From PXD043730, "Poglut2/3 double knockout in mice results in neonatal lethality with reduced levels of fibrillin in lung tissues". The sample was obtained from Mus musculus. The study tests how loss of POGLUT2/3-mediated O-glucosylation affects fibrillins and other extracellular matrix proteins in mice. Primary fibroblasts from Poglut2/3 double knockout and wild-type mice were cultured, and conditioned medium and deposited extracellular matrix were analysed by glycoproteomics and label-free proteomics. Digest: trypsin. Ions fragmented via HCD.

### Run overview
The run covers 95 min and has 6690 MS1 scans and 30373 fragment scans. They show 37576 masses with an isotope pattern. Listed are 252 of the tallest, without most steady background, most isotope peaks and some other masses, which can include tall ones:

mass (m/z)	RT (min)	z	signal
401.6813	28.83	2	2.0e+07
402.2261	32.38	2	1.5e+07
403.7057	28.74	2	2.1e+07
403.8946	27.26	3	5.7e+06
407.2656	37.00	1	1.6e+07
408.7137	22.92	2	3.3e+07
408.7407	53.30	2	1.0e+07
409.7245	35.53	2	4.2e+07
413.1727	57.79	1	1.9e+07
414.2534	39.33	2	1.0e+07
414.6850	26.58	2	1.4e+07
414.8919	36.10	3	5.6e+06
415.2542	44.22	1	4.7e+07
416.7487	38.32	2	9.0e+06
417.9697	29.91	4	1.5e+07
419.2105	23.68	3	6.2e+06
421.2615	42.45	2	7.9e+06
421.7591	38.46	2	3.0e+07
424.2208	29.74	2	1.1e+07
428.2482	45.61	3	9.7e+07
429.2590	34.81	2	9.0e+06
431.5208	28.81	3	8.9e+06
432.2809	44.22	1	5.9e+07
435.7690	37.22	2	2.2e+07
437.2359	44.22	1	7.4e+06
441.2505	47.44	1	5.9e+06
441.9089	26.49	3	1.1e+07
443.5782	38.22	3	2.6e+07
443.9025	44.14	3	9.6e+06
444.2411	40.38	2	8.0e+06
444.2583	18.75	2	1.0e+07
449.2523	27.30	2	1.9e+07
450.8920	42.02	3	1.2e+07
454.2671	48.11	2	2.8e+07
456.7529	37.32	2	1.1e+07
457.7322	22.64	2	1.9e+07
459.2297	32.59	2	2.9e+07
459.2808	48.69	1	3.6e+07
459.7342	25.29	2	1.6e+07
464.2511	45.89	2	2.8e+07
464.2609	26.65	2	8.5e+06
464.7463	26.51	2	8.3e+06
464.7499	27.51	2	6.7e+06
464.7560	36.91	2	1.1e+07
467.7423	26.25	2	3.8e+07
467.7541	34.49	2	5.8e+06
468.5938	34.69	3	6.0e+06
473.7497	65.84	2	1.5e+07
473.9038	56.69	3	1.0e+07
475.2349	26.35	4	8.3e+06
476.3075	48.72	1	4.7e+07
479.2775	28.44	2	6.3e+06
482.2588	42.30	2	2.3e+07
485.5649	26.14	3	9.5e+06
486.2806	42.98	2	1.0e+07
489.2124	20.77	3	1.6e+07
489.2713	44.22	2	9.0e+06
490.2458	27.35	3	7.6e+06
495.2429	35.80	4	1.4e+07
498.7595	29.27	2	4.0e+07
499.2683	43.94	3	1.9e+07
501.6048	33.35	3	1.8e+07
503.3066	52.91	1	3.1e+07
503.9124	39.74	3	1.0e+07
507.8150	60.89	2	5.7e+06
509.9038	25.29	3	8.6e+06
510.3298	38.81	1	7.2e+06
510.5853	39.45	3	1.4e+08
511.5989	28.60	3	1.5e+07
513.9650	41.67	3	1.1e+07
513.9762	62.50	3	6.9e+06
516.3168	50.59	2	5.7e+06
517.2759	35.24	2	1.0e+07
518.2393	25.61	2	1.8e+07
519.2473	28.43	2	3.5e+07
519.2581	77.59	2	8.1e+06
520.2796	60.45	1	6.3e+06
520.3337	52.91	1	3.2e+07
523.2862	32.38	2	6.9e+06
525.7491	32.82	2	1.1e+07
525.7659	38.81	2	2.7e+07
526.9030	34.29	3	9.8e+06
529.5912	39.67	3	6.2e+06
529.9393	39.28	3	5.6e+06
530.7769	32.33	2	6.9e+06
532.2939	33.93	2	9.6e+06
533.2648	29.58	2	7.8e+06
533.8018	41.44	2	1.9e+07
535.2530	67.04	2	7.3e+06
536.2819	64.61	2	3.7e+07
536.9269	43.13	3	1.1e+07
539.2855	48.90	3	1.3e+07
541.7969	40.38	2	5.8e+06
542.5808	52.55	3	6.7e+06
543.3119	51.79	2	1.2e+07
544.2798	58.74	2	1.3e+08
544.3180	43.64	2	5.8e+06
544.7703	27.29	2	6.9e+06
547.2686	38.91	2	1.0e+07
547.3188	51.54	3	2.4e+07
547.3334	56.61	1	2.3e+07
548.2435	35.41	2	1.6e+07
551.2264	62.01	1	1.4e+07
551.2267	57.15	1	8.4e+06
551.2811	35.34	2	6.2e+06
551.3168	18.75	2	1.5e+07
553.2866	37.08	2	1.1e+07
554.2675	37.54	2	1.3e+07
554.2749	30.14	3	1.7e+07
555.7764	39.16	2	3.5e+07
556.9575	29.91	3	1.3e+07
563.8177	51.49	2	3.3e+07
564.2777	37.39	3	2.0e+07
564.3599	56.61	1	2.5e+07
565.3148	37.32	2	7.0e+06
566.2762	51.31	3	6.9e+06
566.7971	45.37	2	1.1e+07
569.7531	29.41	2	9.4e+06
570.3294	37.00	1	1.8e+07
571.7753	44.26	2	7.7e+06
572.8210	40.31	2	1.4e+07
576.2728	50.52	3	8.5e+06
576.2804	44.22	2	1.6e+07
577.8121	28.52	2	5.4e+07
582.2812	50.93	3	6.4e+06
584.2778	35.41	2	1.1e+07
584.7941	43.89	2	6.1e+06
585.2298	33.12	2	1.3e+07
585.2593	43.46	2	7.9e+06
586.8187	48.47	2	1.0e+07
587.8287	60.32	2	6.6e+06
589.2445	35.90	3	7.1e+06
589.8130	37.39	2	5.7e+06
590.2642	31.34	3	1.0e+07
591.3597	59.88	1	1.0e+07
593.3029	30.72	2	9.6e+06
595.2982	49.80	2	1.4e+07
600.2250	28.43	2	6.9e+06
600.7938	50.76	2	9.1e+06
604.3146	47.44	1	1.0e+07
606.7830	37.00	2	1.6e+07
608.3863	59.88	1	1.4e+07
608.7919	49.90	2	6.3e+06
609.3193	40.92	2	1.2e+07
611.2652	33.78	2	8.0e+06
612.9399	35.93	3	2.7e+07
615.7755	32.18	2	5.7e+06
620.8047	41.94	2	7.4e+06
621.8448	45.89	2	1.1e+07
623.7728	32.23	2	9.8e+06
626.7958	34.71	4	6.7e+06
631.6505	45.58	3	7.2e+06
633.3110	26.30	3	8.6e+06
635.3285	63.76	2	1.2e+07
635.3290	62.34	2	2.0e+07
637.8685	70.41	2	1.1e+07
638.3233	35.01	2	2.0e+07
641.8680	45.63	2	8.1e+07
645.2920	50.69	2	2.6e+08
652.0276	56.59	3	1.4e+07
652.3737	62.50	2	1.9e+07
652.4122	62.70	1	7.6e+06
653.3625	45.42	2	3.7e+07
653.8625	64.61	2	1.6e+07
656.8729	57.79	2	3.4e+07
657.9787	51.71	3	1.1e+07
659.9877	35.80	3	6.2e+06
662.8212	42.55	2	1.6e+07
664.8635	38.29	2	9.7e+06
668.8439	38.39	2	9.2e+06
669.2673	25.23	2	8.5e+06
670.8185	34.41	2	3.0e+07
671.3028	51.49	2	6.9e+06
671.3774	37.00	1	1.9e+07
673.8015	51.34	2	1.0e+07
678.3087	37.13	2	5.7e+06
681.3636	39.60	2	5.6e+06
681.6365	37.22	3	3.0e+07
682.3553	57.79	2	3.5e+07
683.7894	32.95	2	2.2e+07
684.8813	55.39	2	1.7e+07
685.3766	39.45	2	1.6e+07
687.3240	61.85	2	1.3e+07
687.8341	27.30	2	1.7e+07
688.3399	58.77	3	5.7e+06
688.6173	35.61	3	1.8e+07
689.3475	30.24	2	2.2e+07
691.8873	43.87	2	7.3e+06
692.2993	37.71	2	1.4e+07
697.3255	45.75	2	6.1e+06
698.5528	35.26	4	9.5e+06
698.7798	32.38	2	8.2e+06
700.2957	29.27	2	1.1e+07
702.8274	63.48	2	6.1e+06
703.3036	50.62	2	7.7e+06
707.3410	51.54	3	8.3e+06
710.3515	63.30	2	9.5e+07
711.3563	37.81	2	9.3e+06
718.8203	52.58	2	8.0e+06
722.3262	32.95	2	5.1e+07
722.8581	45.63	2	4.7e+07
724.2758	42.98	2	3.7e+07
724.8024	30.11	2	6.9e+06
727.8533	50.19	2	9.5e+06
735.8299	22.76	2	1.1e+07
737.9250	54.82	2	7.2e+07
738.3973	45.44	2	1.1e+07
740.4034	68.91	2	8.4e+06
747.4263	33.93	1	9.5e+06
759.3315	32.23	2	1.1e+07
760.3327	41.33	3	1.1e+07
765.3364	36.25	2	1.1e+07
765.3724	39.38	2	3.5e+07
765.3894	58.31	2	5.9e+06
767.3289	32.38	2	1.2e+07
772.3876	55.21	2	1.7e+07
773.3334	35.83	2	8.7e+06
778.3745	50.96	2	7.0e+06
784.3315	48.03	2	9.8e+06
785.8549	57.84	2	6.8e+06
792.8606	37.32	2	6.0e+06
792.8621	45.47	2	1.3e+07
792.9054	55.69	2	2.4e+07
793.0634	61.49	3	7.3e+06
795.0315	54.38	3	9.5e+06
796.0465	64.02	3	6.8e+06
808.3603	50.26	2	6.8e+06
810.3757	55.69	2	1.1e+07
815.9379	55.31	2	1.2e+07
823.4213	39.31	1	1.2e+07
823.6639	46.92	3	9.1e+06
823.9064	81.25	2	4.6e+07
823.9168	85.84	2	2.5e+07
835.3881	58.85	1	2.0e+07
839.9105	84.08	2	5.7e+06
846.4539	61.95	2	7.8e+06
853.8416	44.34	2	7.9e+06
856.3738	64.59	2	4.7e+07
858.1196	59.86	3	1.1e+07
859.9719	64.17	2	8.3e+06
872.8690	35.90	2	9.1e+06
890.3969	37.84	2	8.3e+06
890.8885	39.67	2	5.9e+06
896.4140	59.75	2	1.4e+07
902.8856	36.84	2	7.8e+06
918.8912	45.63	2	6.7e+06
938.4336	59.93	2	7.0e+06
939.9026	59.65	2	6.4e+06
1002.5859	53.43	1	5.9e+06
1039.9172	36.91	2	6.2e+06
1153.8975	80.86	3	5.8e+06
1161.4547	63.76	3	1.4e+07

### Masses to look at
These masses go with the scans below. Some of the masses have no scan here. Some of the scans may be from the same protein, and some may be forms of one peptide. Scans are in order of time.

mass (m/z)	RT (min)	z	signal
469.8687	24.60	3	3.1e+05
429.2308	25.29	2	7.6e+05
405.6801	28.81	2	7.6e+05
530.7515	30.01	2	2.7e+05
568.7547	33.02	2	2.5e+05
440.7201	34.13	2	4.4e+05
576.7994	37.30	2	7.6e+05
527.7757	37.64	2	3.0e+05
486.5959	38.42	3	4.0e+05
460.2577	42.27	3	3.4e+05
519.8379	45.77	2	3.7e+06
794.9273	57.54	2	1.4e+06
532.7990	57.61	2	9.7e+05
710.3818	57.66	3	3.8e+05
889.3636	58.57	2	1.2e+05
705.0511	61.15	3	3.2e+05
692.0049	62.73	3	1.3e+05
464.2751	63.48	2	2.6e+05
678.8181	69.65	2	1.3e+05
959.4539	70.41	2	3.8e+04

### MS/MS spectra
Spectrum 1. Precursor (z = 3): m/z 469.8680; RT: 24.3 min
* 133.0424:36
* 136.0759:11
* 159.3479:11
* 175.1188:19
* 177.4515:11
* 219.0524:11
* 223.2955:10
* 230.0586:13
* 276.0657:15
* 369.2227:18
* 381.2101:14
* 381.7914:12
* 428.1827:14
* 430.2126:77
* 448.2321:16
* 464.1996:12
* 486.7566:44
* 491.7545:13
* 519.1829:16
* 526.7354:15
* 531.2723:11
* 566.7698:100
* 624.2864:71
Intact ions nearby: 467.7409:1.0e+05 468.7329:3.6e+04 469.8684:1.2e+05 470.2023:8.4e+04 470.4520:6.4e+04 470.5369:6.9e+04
Marked peaks: y1 (175.1188) | y3 (369.2227) | y7^2+ (430.2126) | y8^2+ (486.7566) | y9^2+ (566.7698) | y10^2+ (624.2864) | b2 (276.0657) | a1 (133.0424) | parent-NH3^3+ (464.1996)
Peptide call: C(+57.02)DC(+57.02)IC(+57.02)SSRPPR
Chance of being right: 0.99
Protein: Platelet-derived growth factor D (Pdgfd, Q925I7)

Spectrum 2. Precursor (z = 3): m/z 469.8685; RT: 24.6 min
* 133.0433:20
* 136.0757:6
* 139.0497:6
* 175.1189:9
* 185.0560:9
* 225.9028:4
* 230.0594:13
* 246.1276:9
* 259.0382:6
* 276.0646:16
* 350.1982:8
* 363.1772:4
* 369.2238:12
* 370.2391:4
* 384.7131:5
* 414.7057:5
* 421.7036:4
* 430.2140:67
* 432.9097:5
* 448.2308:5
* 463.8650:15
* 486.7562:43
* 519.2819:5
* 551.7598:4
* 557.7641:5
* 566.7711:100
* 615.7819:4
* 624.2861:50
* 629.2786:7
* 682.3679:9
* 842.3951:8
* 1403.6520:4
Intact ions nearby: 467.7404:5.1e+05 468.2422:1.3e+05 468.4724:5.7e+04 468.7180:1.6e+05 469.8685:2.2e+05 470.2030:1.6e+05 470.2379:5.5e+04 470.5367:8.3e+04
The same precursor as scan 1 and at about the same time. Recurring here: that scan's b2, y1, y3, y7^2+, y8^2+, y9^2+ and y10^2+.
Marked peaks: y1 (175.1189) | y3 (369.2238) | y6^2+ (350.1982) | y7^2+ (430.2140) | y8^2+ (486.7562) | y9^2+ (566.7711) | y10^2+ (624.2861) | b2 (276.0646) | y6-NH3 (682.3679) | y7-NH3 (842.3951) | y7-NH3^2+ (421.7036) | y9-H2O^2+ (557.7641) | a1 (133.0433) | parent-H2O^3+ (463.8650)
Peptide call: C(+57.02)DC(+57.02)IC(+57.02)SSRPPR
Chance of being right: 0.99
Protein: Platelet-derived growth factor D (Pdgfd, Q925I7)

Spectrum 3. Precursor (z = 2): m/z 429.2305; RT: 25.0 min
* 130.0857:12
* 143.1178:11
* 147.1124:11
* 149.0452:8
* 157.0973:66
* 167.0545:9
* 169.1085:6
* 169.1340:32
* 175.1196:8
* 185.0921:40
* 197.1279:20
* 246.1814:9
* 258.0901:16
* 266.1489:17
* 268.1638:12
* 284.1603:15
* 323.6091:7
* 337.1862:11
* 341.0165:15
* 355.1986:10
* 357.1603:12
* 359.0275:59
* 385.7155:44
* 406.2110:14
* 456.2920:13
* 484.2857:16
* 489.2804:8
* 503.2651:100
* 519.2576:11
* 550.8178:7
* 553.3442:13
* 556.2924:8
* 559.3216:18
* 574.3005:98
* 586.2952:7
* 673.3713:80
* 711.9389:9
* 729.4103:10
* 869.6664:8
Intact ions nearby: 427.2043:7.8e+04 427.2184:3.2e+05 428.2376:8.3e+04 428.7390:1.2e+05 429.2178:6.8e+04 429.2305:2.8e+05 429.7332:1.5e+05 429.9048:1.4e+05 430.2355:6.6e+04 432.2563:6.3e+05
Marked peaks: y1 (147.1124) | y2 (246.1814) | y3 (406.2110) | y4 (503.2651) | y5 (574.3005) | y6 (673.3713) | y6^2+ (337.1862) | y7^2+ (385.7155) | b2 (185.0921) | b3 (284.1603) | b4 (355.1986) | y1-NH3 (130.0857) | b3-H2O (266.1489) | a2 (157.0973) | internal PV-CO (169.1340) | internal PV (197.1279) | internal PC(+57.02) (258.0901) | internal PVA (268.1638) | internal PC(+57.02)V (357.1603)
Peptide call: SPVAPC(+57.02)VK
Chance of being right: 0.99
Protein: Netrin-3 (Ntn3, Q9R1A3)

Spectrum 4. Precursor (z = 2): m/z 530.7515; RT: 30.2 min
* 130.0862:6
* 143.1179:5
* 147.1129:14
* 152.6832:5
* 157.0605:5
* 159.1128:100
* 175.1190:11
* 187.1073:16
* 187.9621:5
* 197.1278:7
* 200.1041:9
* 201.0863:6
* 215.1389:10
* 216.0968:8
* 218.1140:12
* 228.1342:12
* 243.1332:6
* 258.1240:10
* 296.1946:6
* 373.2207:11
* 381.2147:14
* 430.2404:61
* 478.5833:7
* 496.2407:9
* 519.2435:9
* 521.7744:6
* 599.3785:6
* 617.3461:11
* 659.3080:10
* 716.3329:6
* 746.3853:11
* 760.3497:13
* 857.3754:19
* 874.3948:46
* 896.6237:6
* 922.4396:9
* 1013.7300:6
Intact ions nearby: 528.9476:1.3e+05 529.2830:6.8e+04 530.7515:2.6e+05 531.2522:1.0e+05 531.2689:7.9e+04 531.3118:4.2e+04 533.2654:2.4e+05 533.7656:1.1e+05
Marked peaks: y1 (147.1129) | y3 (381.2147) | y4 (496.2407) | y5 (659.3080) | y6 (760.3497) | y7 (874.3948) | b2 (187.1073) | y1-NH3 (130.0862) | y7-NH3 (857.3754) | a2 (159.1128) | internal NT (216.0968)
Peptide call: SVNTYDYAK
Chance of being right: 0.99
Protein: Matrilin-2 (Matn2, O08746)

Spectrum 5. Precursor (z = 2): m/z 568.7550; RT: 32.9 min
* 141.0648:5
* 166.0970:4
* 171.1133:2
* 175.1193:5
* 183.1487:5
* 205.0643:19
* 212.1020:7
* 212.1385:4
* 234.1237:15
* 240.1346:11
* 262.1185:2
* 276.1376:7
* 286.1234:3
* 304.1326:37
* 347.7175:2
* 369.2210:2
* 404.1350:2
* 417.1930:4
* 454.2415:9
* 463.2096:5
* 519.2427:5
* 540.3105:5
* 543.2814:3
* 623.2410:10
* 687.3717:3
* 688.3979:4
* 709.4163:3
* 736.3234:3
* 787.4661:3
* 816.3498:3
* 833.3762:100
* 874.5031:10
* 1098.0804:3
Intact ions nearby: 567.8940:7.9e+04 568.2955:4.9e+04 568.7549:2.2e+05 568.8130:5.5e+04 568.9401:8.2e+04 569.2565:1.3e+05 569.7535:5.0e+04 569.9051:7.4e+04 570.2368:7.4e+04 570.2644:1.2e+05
Marked peaks: y1 (175.1193) | y4 (463.2096) | y5 (623.2410) | y6 (736.3234) | y7 (833.3762) | y7^2+ (417.1930) | b2 (205.0643) | b3 (304.1326) | y7-NH3 (816.3498) | b2-CH4SO (141.0648) | b3-CH4SO (240.1346) | b3-H2O (286.1234) | a3 (276.1376)
Peptide call: M(+15.99)GVPIC(+57.02)GAC(+57.02)R
Chance of being right: 0.99
Protein: LIM and senescent cell antigen-like-containing domain protein 1 (Lims1, Q99JW4)

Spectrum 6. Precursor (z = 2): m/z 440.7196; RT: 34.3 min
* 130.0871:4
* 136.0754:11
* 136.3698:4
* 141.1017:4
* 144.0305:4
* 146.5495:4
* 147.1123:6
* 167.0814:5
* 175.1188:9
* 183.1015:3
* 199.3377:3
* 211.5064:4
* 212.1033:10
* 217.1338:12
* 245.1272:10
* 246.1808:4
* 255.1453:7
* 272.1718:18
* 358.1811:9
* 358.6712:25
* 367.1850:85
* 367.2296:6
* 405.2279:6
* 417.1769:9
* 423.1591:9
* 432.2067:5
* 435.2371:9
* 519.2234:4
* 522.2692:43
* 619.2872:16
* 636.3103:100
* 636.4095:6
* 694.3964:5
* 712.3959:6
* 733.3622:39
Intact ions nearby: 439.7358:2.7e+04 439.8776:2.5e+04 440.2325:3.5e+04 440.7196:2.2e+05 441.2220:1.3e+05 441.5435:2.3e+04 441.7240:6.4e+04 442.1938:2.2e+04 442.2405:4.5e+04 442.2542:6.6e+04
Marked peaks: y1 (175.1188) | y2 (272.1718) | y3 (435.2371) | y4 (522.2692) | y5 (636.3103) | y6 (733.3622) | y6^2+ (367.1850) | b2 (245.1272) | y2-NH3 (255.1453) | y5-NH3 (619.2872) | y6-H2O^2+ (358.1811) | y6-NH3^2+ (358.6712) | a2 (217.1338) | parent-NH3^2+ (432.2067) | internal PN (212.1033) | Y immonium (136.0754)
Peptide call: FPNSYPR
Chance of being right: 0.99
Protein: Platelet-derived growth factor D (Pdgfd, Q925I7)

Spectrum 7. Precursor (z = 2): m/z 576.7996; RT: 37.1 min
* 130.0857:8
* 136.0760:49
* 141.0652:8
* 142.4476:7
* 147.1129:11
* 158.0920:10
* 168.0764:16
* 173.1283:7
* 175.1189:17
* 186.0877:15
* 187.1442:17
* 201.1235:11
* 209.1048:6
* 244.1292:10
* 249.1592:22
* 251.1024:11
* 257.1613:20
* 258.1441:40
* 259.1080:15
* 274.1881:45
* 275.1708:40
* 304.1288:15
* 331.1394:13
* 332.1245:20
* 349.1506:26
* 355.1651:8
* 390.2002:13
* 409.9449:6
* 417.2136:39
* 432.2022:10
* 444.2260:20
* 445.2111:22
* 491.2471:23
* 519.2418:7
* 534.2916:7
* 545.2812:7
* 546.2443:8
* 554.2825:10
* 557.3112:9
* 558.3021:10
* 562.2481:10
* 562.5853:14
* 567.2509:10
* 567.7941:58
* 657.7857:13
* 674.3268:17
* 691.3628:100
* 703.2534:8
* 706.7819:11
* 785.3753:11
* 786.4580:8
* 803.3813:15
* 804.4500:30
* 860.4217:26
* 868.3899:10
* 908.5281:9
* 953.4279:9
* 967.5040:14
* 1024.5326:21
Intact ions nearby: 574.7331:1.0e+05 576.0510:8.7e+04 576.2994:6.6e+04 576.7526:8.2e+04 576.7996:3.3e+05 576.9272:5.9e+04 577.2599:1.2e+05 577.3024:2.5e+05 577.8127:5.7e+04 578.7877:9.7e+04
Marked peaks: y1 (147.1129) | y2 (275.1708) | y3 (390.2002) | y4 (491.2471) | y6 (691.3628) | y7 (804.4500) | y8 (967.5040) | y9 (1024.5326) | b2 (186.0877) | b3 (349.1506) | y1-NH3 (130.0857) | y2-H2O (257.1613) | y2-NH3 (258.1441) | b2-H2O (168.0764) | b3-H2O (331.1394) | b3-NH3 (332.1245) | b4-H2O (444.2260) | b4-NH3 (445.2111) | b5-H2O (557.3112) | b8-H2O (860.4217) | a2 (158.0920) | parent-H2O^2+ (567.7941) | internal LS-CO (173.1283) | internal LS (201.1235) | Y immonium (136.0760)
Peptide call: QGYILSTDQK
Chance of being right: 0.99
Protein: Matrilin-2 (Matn2, O08746)

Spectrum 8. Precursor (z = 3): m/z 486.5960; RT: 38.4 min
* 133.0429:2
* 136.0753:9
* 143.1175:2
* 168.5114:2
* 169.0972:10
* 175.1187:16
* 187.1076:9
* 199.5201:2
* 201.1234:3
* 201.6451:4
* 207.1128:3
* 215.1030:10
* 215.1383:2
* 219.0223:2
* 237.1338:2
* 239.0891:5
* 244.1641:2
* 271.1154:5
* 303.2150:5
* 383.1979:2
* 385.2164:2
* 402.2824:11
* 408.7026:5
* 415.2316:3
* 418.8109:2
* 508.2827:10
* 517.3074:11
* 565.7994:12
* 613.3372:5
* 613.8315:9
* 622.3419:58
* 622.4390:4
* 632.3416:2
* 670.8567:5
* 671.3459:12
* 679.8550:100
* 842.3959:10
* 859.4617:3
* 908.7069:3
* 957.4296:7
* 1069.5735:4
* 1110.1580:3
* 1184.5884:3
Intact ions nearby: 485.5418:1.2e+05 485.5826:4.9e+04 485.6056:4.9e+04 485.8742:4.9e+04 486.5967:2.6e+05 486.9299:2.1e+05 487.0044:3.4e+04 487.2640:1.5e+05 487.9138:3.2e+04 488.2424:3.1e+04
Marked peaks: y1 (175.1187) | y2 (303.2150) | y3 (402.2824) | y3^2+ (201.6451) | y4 (517.3074) | y5 (632.3416) | y7 (859.4617) | y8^2+ (508.2827) | y9^2+ (565.7994) | y10^2+ (622.3419) | y10^3+ (415.2316) | y11^2+ (679.8550) | b2 (215.1030) | y10-H2O^2+ (613.3372) | y10-NH3^2+ (613.8315) | y11-H2O^2+ (670.8567) | y11-NH3^2+ (671.3459) | a2 (187.1076) | internal LDR (385.2164)
Peptide call: VDLDRLNDDVKR
Chance of being right: 0.99
Protein: Platelet-derived growth factor D (Pdgfd, Q925I7)

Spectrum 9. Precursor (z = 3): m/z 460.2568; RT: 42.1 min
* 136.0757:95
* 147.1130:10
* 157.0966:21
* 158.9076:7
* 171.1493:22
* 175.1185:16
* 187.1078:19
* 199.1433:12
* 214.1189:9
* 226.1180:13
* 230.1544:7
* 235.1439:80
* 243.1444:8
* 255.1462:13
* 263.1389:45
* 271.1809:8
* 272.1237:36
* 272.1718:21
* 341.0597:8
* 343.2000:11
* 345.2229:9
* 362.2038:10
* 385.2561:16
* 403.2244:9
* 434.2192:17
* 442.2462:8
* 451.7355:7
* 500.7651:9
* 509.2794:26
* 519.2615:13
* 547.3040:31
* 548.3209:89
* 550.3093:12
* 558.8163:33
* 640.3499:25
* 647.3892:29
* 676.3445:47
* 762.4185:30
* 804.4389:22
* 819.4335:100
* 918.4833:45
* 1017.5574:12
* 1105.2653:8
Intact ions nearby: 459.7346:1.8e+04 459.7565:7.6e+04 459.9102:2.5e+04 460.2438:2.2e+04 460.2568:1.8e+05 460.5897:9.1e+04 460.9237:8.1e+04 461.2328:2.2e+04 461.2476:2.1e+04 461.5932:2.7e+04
Marked peaks: y1 (175.1185) | y3 (434.2192) | y4 (547.3040) | y5 (676.3445) | y6 (804.4389) | y7 (918.4833) | y8 (1017.5574) | y8^2+ (509.2794) | y9^2+ (558.8163) | y10^2+ (640.3499) | b2 (263.1389) | b3 (362.2038) | y8-NH3^2+ (500.7651) | y9-NH3^2+ (550.3093) | b6-H2O^2+ (343.2000) | a2 (235.1439) | internal VV-CO (171.1493) | internal VV (199.1433) | internal VN (214.1189) | internal NK (243.1444) | Y immonium (136.0757)
Peptide call: VYVVNKEIC(+57.02)VR
Chance of being right: 0.99
Protein: Microfibrillar-associated protein 2 (Mfap2, P55002)
Apparently also in the isolation window: VGDVYIPR/2 at m/z 459.76, with b2 (157.0966) | b3 (272.1237) | y2 (272.1718) | y3 (385.2561) | y4 (548.3209) | y5 (647.3892) | y6 (762.4185) | y7 (819.4335)

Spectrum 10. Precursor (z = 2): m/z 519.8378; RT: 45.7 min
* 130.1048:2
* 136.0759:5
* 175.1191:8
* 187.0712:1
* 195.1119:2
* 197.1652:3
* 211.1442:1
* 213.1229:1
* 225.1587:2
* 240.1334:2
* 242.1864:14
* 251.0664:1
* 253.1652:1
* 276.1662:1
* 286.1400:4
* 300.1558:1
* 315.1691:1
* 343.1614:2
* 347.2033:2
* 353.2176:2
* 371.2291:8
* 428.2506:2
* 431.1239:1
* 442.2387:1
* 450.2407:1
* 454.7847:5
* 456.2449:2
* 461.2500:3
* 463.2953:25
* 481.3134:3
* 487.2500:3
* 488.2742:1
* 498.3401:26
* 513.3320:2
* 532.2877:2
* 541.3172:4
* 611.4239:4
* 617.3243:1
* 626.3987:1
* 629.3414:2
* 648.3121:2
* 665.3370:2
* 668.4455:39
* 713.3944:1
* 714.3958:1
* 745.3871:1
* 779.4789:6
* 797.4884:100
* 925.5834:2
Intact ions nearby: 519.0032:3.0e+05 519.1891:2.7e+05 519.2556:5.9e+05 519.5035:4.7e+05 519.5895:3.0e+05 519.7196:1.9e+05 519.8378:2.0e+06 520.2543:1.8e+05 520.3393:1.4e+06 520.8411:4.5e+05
Marked peaks: y1 (175.1191) | y4 (498.3401) | y6 (668.4455) | y7 (797.4884) | y8 (925.5834) | y8^2+ (463.2953) | b2 (242.1864) | b3 (371.2291) | y4-NH3 (481.3134) | y7-H2O (779.4789) | y8-NH3^2+ (454.7847) | b2-NH3 (225.1587) | b3-H2O (353.2176) | internal PL (211.1442) | internal EVA (300.1558) | internal KEVA (428.2506)
Peptide call: LKEVAPLLR
Chance of being right: 0.75

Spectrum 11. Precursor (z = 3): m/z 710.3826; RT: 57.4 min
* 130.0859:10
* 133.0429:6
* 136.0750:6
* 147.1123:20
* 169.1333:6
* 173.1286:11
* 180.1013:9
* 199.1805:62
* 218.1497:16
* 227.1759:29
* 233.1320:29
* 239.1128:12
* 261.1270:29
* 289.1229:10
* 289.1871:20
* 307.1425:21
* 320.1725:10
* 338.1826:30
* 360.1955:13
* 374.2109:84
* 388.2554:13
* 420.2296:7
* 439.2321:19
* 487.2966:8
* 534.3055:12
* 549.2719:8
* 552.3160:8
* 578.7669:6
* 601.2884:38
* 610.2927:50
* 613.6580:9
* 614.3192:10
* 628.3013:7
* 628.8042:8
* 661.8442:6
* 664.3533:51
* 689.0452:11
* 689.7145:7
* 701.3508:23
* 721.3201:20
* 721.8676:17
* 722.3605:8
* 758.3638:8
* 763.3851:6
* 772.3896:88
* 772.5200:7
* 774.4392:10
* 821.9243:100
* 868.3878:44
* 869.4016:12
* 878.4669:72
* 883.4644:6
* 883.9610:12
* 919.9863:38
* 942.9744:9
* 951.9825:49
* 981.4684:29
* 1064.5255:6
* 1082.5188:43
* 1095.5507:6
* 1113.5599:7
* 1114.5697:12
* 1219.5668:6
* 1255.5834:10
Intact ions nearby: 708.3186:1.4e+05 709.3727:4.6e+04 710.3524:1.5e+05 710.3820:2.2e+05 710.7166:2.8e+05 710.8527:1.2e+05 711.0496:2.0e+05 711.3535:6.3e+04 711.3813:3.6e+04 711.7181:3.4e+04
Marked peaks: y1 (147.1123) | y2 (218.1497) | y3 (289.1871) | y4 (388.2554) | y8 (774.4392) | y11 (1114.5697) | y13^2+ (664.3533) | y15^2+ (772.3896) | y16^2+ (821.9243) | y17^2+ (878.4669) | y18^2+ (951.9825) | b2 (227.1759) | b3 (374.2109) | b4 (487.2966) | b13^2+ (721.8676) | y1-NH3 (130.0859) | y11-NH3^2+ (549.2719) | y15-H2O^2+ (763.3851) | y18-CH4SO^2+ (919.9863) | y18-H2O^2+ (942.9744) | a2 (199.1805) | parent-CH4SO^3+ (689.0452) | internal IM(+15.99)-CO (233.1320) | internal IM(+15.99) (261.1270) | internal M(+15.99)IV (360.1955)
Peptide call: IIM(+15.99)IVTDGRPQDSVAEVAAK
Chance of being right: 0.99
Protein: Matrilin-2 (Matn2, O08746)
Apparently also in the isolation window: SLHTLFGDELC(+57.02)K/2 at m/z 710.35, with y2 (307.1425) | b3 (338.1826) | y3 (420.2296) | b4 (439.2321) | b5 (552.3160) | y6 (721.3201) | y7 (868.3878) | y8 (981.4684) | y9 (1082.5188) | b10 (1113.5599)

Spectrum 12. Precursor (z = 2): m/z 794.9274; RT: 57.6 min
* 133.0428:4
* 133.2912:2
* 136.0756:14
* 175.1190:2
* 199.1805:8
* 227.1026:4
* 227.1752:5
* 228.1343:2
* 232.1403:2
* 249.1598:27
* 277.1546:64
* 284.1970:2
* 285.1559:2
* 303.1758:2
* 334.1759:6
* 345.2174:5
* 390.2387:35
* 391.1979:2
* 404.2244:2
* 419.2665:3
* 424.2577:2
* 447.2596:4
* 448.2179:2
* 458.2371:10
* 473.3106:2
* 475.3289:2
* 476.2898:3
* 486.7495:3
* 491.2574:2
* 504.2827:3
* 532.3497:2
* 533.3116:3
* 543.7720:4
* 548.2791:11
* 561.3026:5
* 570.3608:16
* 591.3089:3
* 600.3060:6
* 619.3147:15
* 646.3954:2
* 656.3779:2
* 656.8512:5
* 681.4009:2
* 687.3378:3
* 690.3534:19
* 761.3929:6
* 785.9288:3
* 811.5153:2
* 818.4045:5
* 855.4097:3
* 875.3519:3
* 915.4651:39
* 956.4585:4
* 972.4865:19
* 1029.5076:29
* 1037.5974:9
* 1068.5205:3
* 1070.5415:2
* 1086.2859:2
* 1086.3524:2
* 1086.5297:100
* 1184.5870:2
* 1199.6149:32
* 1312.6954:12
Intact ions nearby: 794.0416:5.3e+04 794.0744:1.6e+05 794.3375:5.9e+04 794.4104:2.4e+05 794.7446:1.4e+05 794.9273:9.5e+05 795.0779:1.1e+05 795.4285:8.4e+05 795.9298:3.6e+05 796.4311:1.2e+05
Marked peaks: y1 (175.1190) | y2 (232.1403) | y3 (303.1758) | y4 (404.2244) | y5 (491.2574) | y6 (548.2791) | y7 (619.3147) | y8 (690.3534) | y9 (761.3929) | y10 (818.4045) | y11 (915.4651) | y11^2+ (458.2371) | y12 (972.4865) | y12^2+ (486.7495) | y13 (1029.5076) | y14 (1086.5297) | y14^2+ (543.7720) | y15 (1199.6149) | y15^2+ (600.3060) | y16 (1312.6954) | y16^2+ (656.8512) | b2 (277.1546) | b3 (390.2387) | y14-H2O (1068.5205) | y15-H2O^2+ (591.3089) | b7-H2O (656.3779) | a2 (249.1598) | internal LL-CO (199.1805) | internal LL (227.1752) | internal LGG (228.1343) | internal LLG (284.1970) | internal LGGG (285.1559) | Y immonium (136.0756)
Peptide call: YLLLGGGPGAAAGSTAGR
Chance of being right: 0.99
Protein: Netrin-3 (Ntn3, Q9R1A3)
Apparently also in the isolation window: KFTTM(+15.99)MVTLNC(+57.02)PELQPPTKK/3 at m/z 794.08, with y4 (473.3106) | y5 (570.3608) | b7 (855.4097) | b8 (956.4585) | y9 (1037.5974)

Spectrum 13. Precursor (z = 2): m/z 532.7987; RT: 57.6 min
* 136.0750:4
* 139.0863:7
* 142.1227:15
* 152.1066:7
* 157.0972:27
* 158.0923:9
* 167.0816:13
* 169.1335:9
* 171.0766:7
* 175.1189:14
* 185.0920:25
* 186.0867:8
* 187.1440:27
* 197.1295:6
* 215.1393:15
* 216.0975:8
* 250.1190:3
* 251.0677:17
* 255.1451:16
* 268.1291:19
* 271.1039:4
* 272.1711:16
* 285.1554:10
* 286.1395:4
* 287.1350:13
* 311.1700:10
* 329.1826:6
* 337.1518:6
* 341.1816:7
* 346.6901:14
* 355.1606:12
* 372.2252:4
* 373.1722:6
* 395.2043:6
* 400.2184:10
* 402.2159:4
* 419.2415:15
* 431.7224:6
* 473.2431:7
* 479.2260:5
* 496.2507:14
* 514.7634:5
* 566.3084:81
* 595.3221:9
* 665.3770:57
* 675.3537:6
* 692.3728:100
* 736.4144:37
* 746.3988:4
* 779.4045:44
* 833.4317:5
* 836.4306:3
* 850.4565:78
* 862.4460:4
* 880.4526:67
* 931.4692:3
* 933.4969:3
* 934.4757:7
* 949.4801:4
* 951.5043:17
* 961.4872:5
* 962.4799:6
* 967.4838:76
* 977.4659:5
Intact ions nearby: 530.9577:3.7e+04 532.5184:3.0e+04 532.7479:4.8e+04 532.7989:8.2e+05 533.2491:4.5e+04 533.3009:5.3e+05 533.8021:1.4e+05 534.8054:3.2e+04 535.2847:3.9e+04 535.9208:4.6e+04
Marked peaks: y1 (175.1189) | y2 (272.1711) | y3 (419.2415) | y4 (566.3084) | y5 (665.3770) | y6 (736.4144) | y7 (850.4565) | y8 (951.5043) | b2 (215.1393) | b3 (329.1826) | b4 (400.2184) | y1-NH3 (158.0923) | y2-NH3 (255.1451) | y3-NH3 (402.2159) | y7-NH3 (833.4317) | y8-H2O (933.4969) | y8-NH3 (934.4757) | b2-H2O (197.1295) | b3-H2O (311.1700) | a2 (187.1440) | a4 (372.2252) | internal NA (186.0867) | internal TN (216.0975) | internal NAV (285.1554) | internal TNA (287.1350)
Peptide call: LTNAVFFPR
Chance of being right: 0.99
Protein: Platelet-derived growth factor D (Pdgfd, Q925I7)

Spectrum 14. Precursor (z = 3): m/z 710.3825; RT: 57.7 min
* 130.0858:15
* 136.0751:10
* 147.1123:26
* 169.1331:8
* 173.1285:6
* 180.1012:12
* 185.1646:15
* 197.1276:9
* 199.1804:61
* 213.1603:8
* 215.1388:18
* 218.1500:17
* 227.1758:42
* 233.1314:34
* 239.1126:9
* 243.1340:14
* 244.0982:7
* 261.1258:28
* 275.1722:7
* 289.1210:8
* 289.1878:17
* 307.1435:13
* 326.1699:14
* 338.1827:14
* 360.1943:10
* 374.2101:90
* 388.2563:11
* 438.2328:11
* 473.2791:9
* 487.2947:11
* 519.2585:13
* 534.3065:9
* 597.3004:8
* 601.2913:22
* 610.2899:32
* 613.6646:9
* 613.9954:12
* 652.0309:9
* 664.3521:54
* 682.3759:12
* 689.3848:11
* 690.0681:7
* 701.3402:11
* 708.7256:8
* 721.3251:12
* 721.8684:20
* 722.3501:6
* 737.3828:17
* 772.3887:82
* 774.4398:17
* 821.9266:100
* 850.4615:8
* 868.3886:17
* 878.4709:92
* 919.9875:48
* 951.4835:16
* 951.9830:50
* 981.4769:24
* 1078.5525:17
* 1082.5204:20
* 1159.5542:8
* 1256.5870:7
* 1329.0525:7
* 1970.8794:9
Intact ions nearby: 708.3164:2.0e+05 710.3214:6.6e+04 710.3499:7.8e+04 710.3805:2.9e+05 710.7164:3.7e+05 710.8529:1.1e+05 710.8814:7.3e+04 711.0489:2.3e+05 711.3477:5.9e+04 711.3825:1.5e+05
The same precursor as scan 11 and at about the same time. The peaks in common include scan 11's y3, y4, y8, y13^2+, y15^2+, y16^2+, y17^2+ and y18^2+.
Marked peaks: y1 (147.1123) | y2 (218.1500) | y3 (289.1878) | y4 (388.2563) | y8 (774.4398) | y13^2+ (664.3521) | y15^2+ (772.3887) | y16^2+ (821.9266) | y17^2+ (878.4709) | y18^2+ (951.9830) | b2 (227.1758) | b3 (374.2101) | b4 (487.2947) | b13^2+ (721.8684) | y1-NH3 (130.0858) | y18-CH4SO^2+ (919.9875) | a2 (199.1804) | internal IV-CO (185.1646) | internal IV (213.1603) | internal IM(+15.99)-CO (233.1314) | internal IM(+15.99) (261.1258) | internal M(+15.99)IV (360.1943) | internal IM(+15.99)IV (473.2791)
Peptide call: IIM(+15.99)IVTDGRPQDSVAEVAAK
Chance of being right: 0.99
Protein: Matrilin-2 (Matn2, O08746)
Apparently also in the isolation window: SLHTLFGDELC(+57.02)K/2 at m/z 710.35, with y2 (307.1435) | b3 (338.1827) | y7 (868.3886) | y8 (981.4769) | y9 (1082.5204)

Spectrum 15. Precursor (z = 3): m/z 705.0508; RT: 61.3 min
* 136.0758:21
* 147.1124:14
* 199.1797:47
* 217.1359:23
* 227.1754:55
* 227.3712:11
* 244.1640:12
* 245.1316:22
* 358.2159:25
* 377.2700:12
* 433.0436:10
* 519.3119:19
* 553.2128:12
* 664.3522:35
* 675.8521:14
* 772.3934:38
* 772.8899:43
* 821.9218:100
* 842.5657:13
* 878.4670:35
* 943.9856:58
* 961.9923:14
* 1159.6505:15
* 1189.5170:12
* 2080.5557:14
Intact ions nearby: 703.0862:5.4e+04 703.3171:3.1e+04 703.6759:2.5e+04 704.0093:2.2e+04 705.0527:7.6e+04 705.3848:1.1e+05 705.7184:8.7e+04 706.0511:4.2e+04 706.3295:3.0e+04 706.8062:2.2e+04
Compared with scan 14, the neutral mass is about 16.00 Da lighter. The peaks in common include scan 14's b2, y1, y13^2+, y15^2+, y16^2+ and y17^2+. Shifted by that mass, divided by the ion's charge: that scan's b3 to 358.2159, y18^2+ to 943.9856.
Marked peaks: y1 (147.1124) | y13^2+ (664.3522) | y15^2+ (772.3934) | y16^2+ (821.9218) | y17^2+ (878.4670) | y18^2+ (943.9856) | b2 (227.1754) | b3 (358.2159) | a2 (199.1797) | internal IM-CO (217.1359) | internal IM (245.1316) | y15^2+ M+1 (772.8899)
Peptide call: IIMIVTDGRPQDSVAEVAAK
Chance of being right: 0.90
Protein: Matrilin-2 (Matn2, O08746)

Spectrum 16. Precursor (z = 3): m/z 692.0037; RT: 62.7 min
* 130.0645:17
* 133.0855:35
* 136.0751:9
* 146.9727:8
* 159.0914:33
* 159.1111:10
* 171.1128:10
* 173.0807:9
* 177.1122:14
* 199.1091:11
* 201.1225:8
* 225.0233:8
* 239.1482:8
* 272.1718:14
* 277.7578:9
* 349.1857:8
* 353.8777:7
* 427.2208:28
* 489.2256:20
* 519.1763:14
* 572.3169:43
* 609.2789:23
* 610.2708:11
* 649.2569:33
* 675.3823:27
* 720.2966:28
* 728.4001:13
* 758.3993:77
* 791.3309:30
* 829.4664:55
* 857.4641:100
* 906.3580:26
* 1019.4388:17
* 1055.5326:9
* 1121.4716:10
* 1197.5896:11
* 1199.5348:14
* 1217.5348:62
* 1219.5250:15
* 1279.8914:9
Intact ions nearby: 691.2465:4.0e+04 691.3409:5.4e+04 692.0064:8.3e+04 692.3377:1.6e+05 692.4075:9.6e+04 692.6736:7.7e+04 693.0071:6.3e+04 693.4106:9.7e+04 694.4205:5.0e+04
Marked peaks: y2 (272.1718) | y4 (489.2256) | y5 (649.2569) | y6 (720.2966) | y7 (791.3309) | y8 (906.3580) | y9 (1019.4388) | y11 (1217.5348) | y11^2+ (609.2789) | b6 (572.3169) | b7 (758.3993) | b8 (857.4641) | y11-H2O (1199.5348) | a8 (829.4664) | internal PT-CO (171.1128) | internal PT (199.1091) | internal PTLD (427.2208) | W immonium (159.0914)
Peptide call: RGSSALWVPTLDAAC(+57.02)GC(+57.02)PR
Chance of being right: 0.99
Protein: Netrin-3 (Ntn3, Q9R1A3)

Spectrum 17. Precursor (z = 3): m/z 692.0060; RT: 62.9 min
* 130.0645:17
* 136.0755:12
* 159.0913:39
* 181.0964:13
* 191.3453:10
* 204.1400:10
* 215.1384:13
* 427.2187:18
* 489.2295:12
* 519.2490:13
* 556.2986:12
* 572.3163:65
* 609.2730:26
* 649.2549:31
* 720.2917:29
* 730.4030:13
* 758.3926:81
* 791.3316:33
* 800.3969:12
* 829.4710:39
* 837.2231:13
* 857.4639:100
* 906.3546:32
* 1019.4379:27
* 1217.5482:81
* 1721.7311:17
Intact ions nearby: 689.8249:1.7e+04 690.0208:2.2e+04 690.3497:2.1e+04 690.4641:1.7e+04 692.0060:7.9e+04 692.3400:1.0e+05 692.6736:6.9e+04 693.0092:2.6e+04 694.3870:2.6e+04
The same precursor as scan 16 and at about the same time. The peaks in common include that scan's y4, y5, y6, y7, y8, y9, y11 and y11^2+.
Marked peaks: y4 (489.2295) | y5 (649.2549) | y6 (720.2917) | y7 (791.3316) | y8 (906.3546) | y9 (1019.4379) | y11 (1217.5482) | y11^2+ (609.2730) | b6 (572.3163) | b7 (758.3926) | b8 (857.4639) | a7 (730.4030) | a8 (829.4710) | internal TL (215.1384) | internal PTLD (427.2187) | W immonium (159.0913)
Peptide call: RGSSALWVPTLDAAC(+57.02)GC(+57.02)PR
Chance of being right: 0.99
Protein: Netrin-3 (Ntn3, Q9R1A3)

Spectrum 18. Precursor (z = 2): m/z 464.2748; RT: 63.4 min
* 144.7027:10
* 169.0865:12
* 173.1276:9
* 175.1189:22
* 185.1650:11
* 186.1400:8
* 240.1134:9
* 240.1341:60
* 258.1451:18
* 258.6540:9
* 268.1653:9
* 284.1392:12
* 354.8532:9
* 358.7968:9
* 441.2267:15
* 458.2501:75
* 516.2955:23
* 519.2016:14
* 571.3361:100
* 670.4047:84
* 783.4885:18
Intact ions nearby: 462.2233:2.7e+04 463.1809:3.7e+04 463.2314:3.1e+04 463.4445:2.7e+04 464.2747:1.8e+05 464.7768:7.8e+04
Marked peaks: y1 (175.1189) | y3 (458.2501) | y4 (571.3361) | y5 (670.4047) | y6 (783.4885) | b3 (258.1451) | y3-NH3 (441.2267) | b3-H2O (240.1341) | internal PW (284.1392)
Peptide call: GSLVLPWR
Chance of being right: 0.99
Protein: Netrin-3 (Ntn3, Q9R1A3)

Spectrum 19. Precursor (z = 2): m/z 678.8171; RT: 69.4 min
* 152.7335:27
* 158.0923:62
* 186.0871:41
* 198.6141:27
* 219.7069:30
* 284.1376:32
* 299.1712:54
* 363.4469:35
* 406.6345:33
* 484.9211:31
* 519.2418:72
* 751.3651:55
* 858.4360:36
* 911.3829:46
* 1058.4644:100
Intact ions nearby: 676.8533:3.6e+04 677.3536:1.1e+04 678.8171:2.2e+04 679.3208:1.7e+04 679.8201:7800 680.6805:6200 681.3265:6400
Marked peaks: y6 (751.3651) | y7 (911.3829) | y8 (1058.4644) | b2 (186.0871) | b3 (299.1712) | a2 (158.0923)
Peptide call: NALFC(+57.02)LDSAW(+31.99)K
Chance of being right: 0.35
Protein: Alpha-2-macroglobulin (A2M, Q7SIH1, Bos taurus), a common contaminant, if the peptide is right

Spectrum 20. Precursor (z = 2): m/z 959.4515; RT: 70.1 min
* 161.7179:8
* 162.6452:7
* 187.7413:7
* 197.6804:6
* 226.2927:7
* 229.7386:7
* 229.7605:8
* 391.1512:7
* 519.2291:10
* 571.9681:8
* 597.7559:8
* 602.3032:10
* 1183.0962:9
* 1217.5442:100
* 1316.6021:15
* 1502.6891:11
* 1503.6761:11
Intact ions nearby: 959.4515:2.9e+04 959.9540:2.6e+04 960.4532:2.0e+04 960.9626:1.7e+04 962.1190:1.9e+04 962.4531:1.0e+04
Marked peaks: y11 (1217.5442) | y12 (1316.6021) | y13 (1502.6891) | b6 (602.3032)
Peptide call: GSSALWVPTLDAAC(+57.02)GC(+57.02)PR
Chance of being right: 0.60
Protein: Netrin-3 (Ntn3, Q9R1A3), if the peptide is right

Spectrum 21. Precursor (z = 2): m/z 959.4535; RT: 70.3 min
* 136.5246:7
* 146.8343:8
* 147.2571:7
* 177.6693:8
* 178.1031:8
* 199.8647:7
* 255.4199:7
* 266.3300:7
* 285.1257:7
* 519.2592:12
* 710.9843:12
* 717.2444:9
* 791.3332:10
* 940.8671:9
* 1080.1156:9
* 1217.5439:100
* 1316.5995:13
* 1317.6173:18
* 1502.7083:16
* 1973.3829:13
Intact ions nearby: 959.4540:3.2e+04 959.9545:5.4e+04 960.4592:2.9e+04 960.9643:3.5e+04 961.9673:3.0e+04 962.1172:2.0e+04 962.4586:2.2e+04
Marked peaks: y7 (791.3332) | y11 (1217.5439) | y12 (1316.5995) | y13 (1502.7083)
Peptide call: GSSALWVPTLDAAC(+57.02)GC(+57.02)PR
Chance of being right: 0.60
Protein: Netrin-3 (Ntn3, Q9R1A3), if the peptide is right

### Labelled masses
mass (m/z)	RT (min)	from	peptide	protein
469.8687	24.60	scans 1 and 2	C(+57.02)DC(+57.02)IC(+57.02)SSRPPR	Pdgfd
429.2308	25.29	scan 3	SPVAPC(+57.02)VK	Ntn3
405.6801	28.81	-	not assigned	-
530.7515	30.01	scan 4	SVNTYDYAK	Matn2
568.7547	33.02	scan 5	M(+15.99)GVPIC(+57.02)GAC(+57.02)R	Lims1
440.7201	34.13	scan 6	FPNSYPR	Pdgfd
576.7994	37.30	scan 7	QGYILSTDQK	Matn2
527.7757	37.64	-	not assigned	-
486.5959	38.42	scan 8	VDLDRLNDDVKR	Pdgfd
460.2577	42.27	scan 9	VYVVNKEIC(+57.02)VR	Mfap2
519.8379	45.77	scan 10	LKEVAPLLR (uncertain)	-
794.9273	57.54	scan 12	YLLLGGGPGAAAGSTAGR	Ntn3
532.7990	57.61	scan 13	LTNAVFFPR	Pdgfd
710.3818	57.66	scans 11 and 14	IIM(+15.99)IVTDGRPQDSVAEVAAK	Matn2
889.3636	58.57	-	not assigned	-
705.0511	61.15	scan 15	IIMIVTDGRPQDSVAEVAAK	Matn2
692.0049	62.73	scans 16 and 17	RGSSALWVPTLDAAC(+57.02)GC(+57.02)PR	Ntn3
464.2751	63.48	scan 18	GSLVLPWR	Ntn3
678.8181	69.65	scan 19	NALFC(+57.02)LDSAW(+31.99)K (only a guess)	A2M of Bos taurus, a contaminant, if the peptide is right
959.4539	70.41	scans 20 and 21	GSSALWVPTLDAAC(+57.02)GC(+57.02)PR (uncertain)	Ntn3, if the peptide is right

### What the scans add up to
- Scans 1, 2, 6, 8 and 13: 4 peptides of Platelet-derived growth factor D (Pdgfd, Q925I7). These scans cover residues 69-75, 258-269, 287-295 and 360-370 of its 370 residues.
- Scans 3, 12, 16, 17 and 18: 4 peptides of Netrin-3 (Ntn3, Q9R1A3). These scans cover residues 416-423, 500-518, 525-542 and 551-558 of its 580 residues. Scans 20 and 21 may belong here too.
- Scans 4, 7, 11, 14 and 15: 3 peptides of Matrilin-2 (Matn2, O08746). These scans cover residues 67-75, 164-183 and 266-275 of its 956 residues.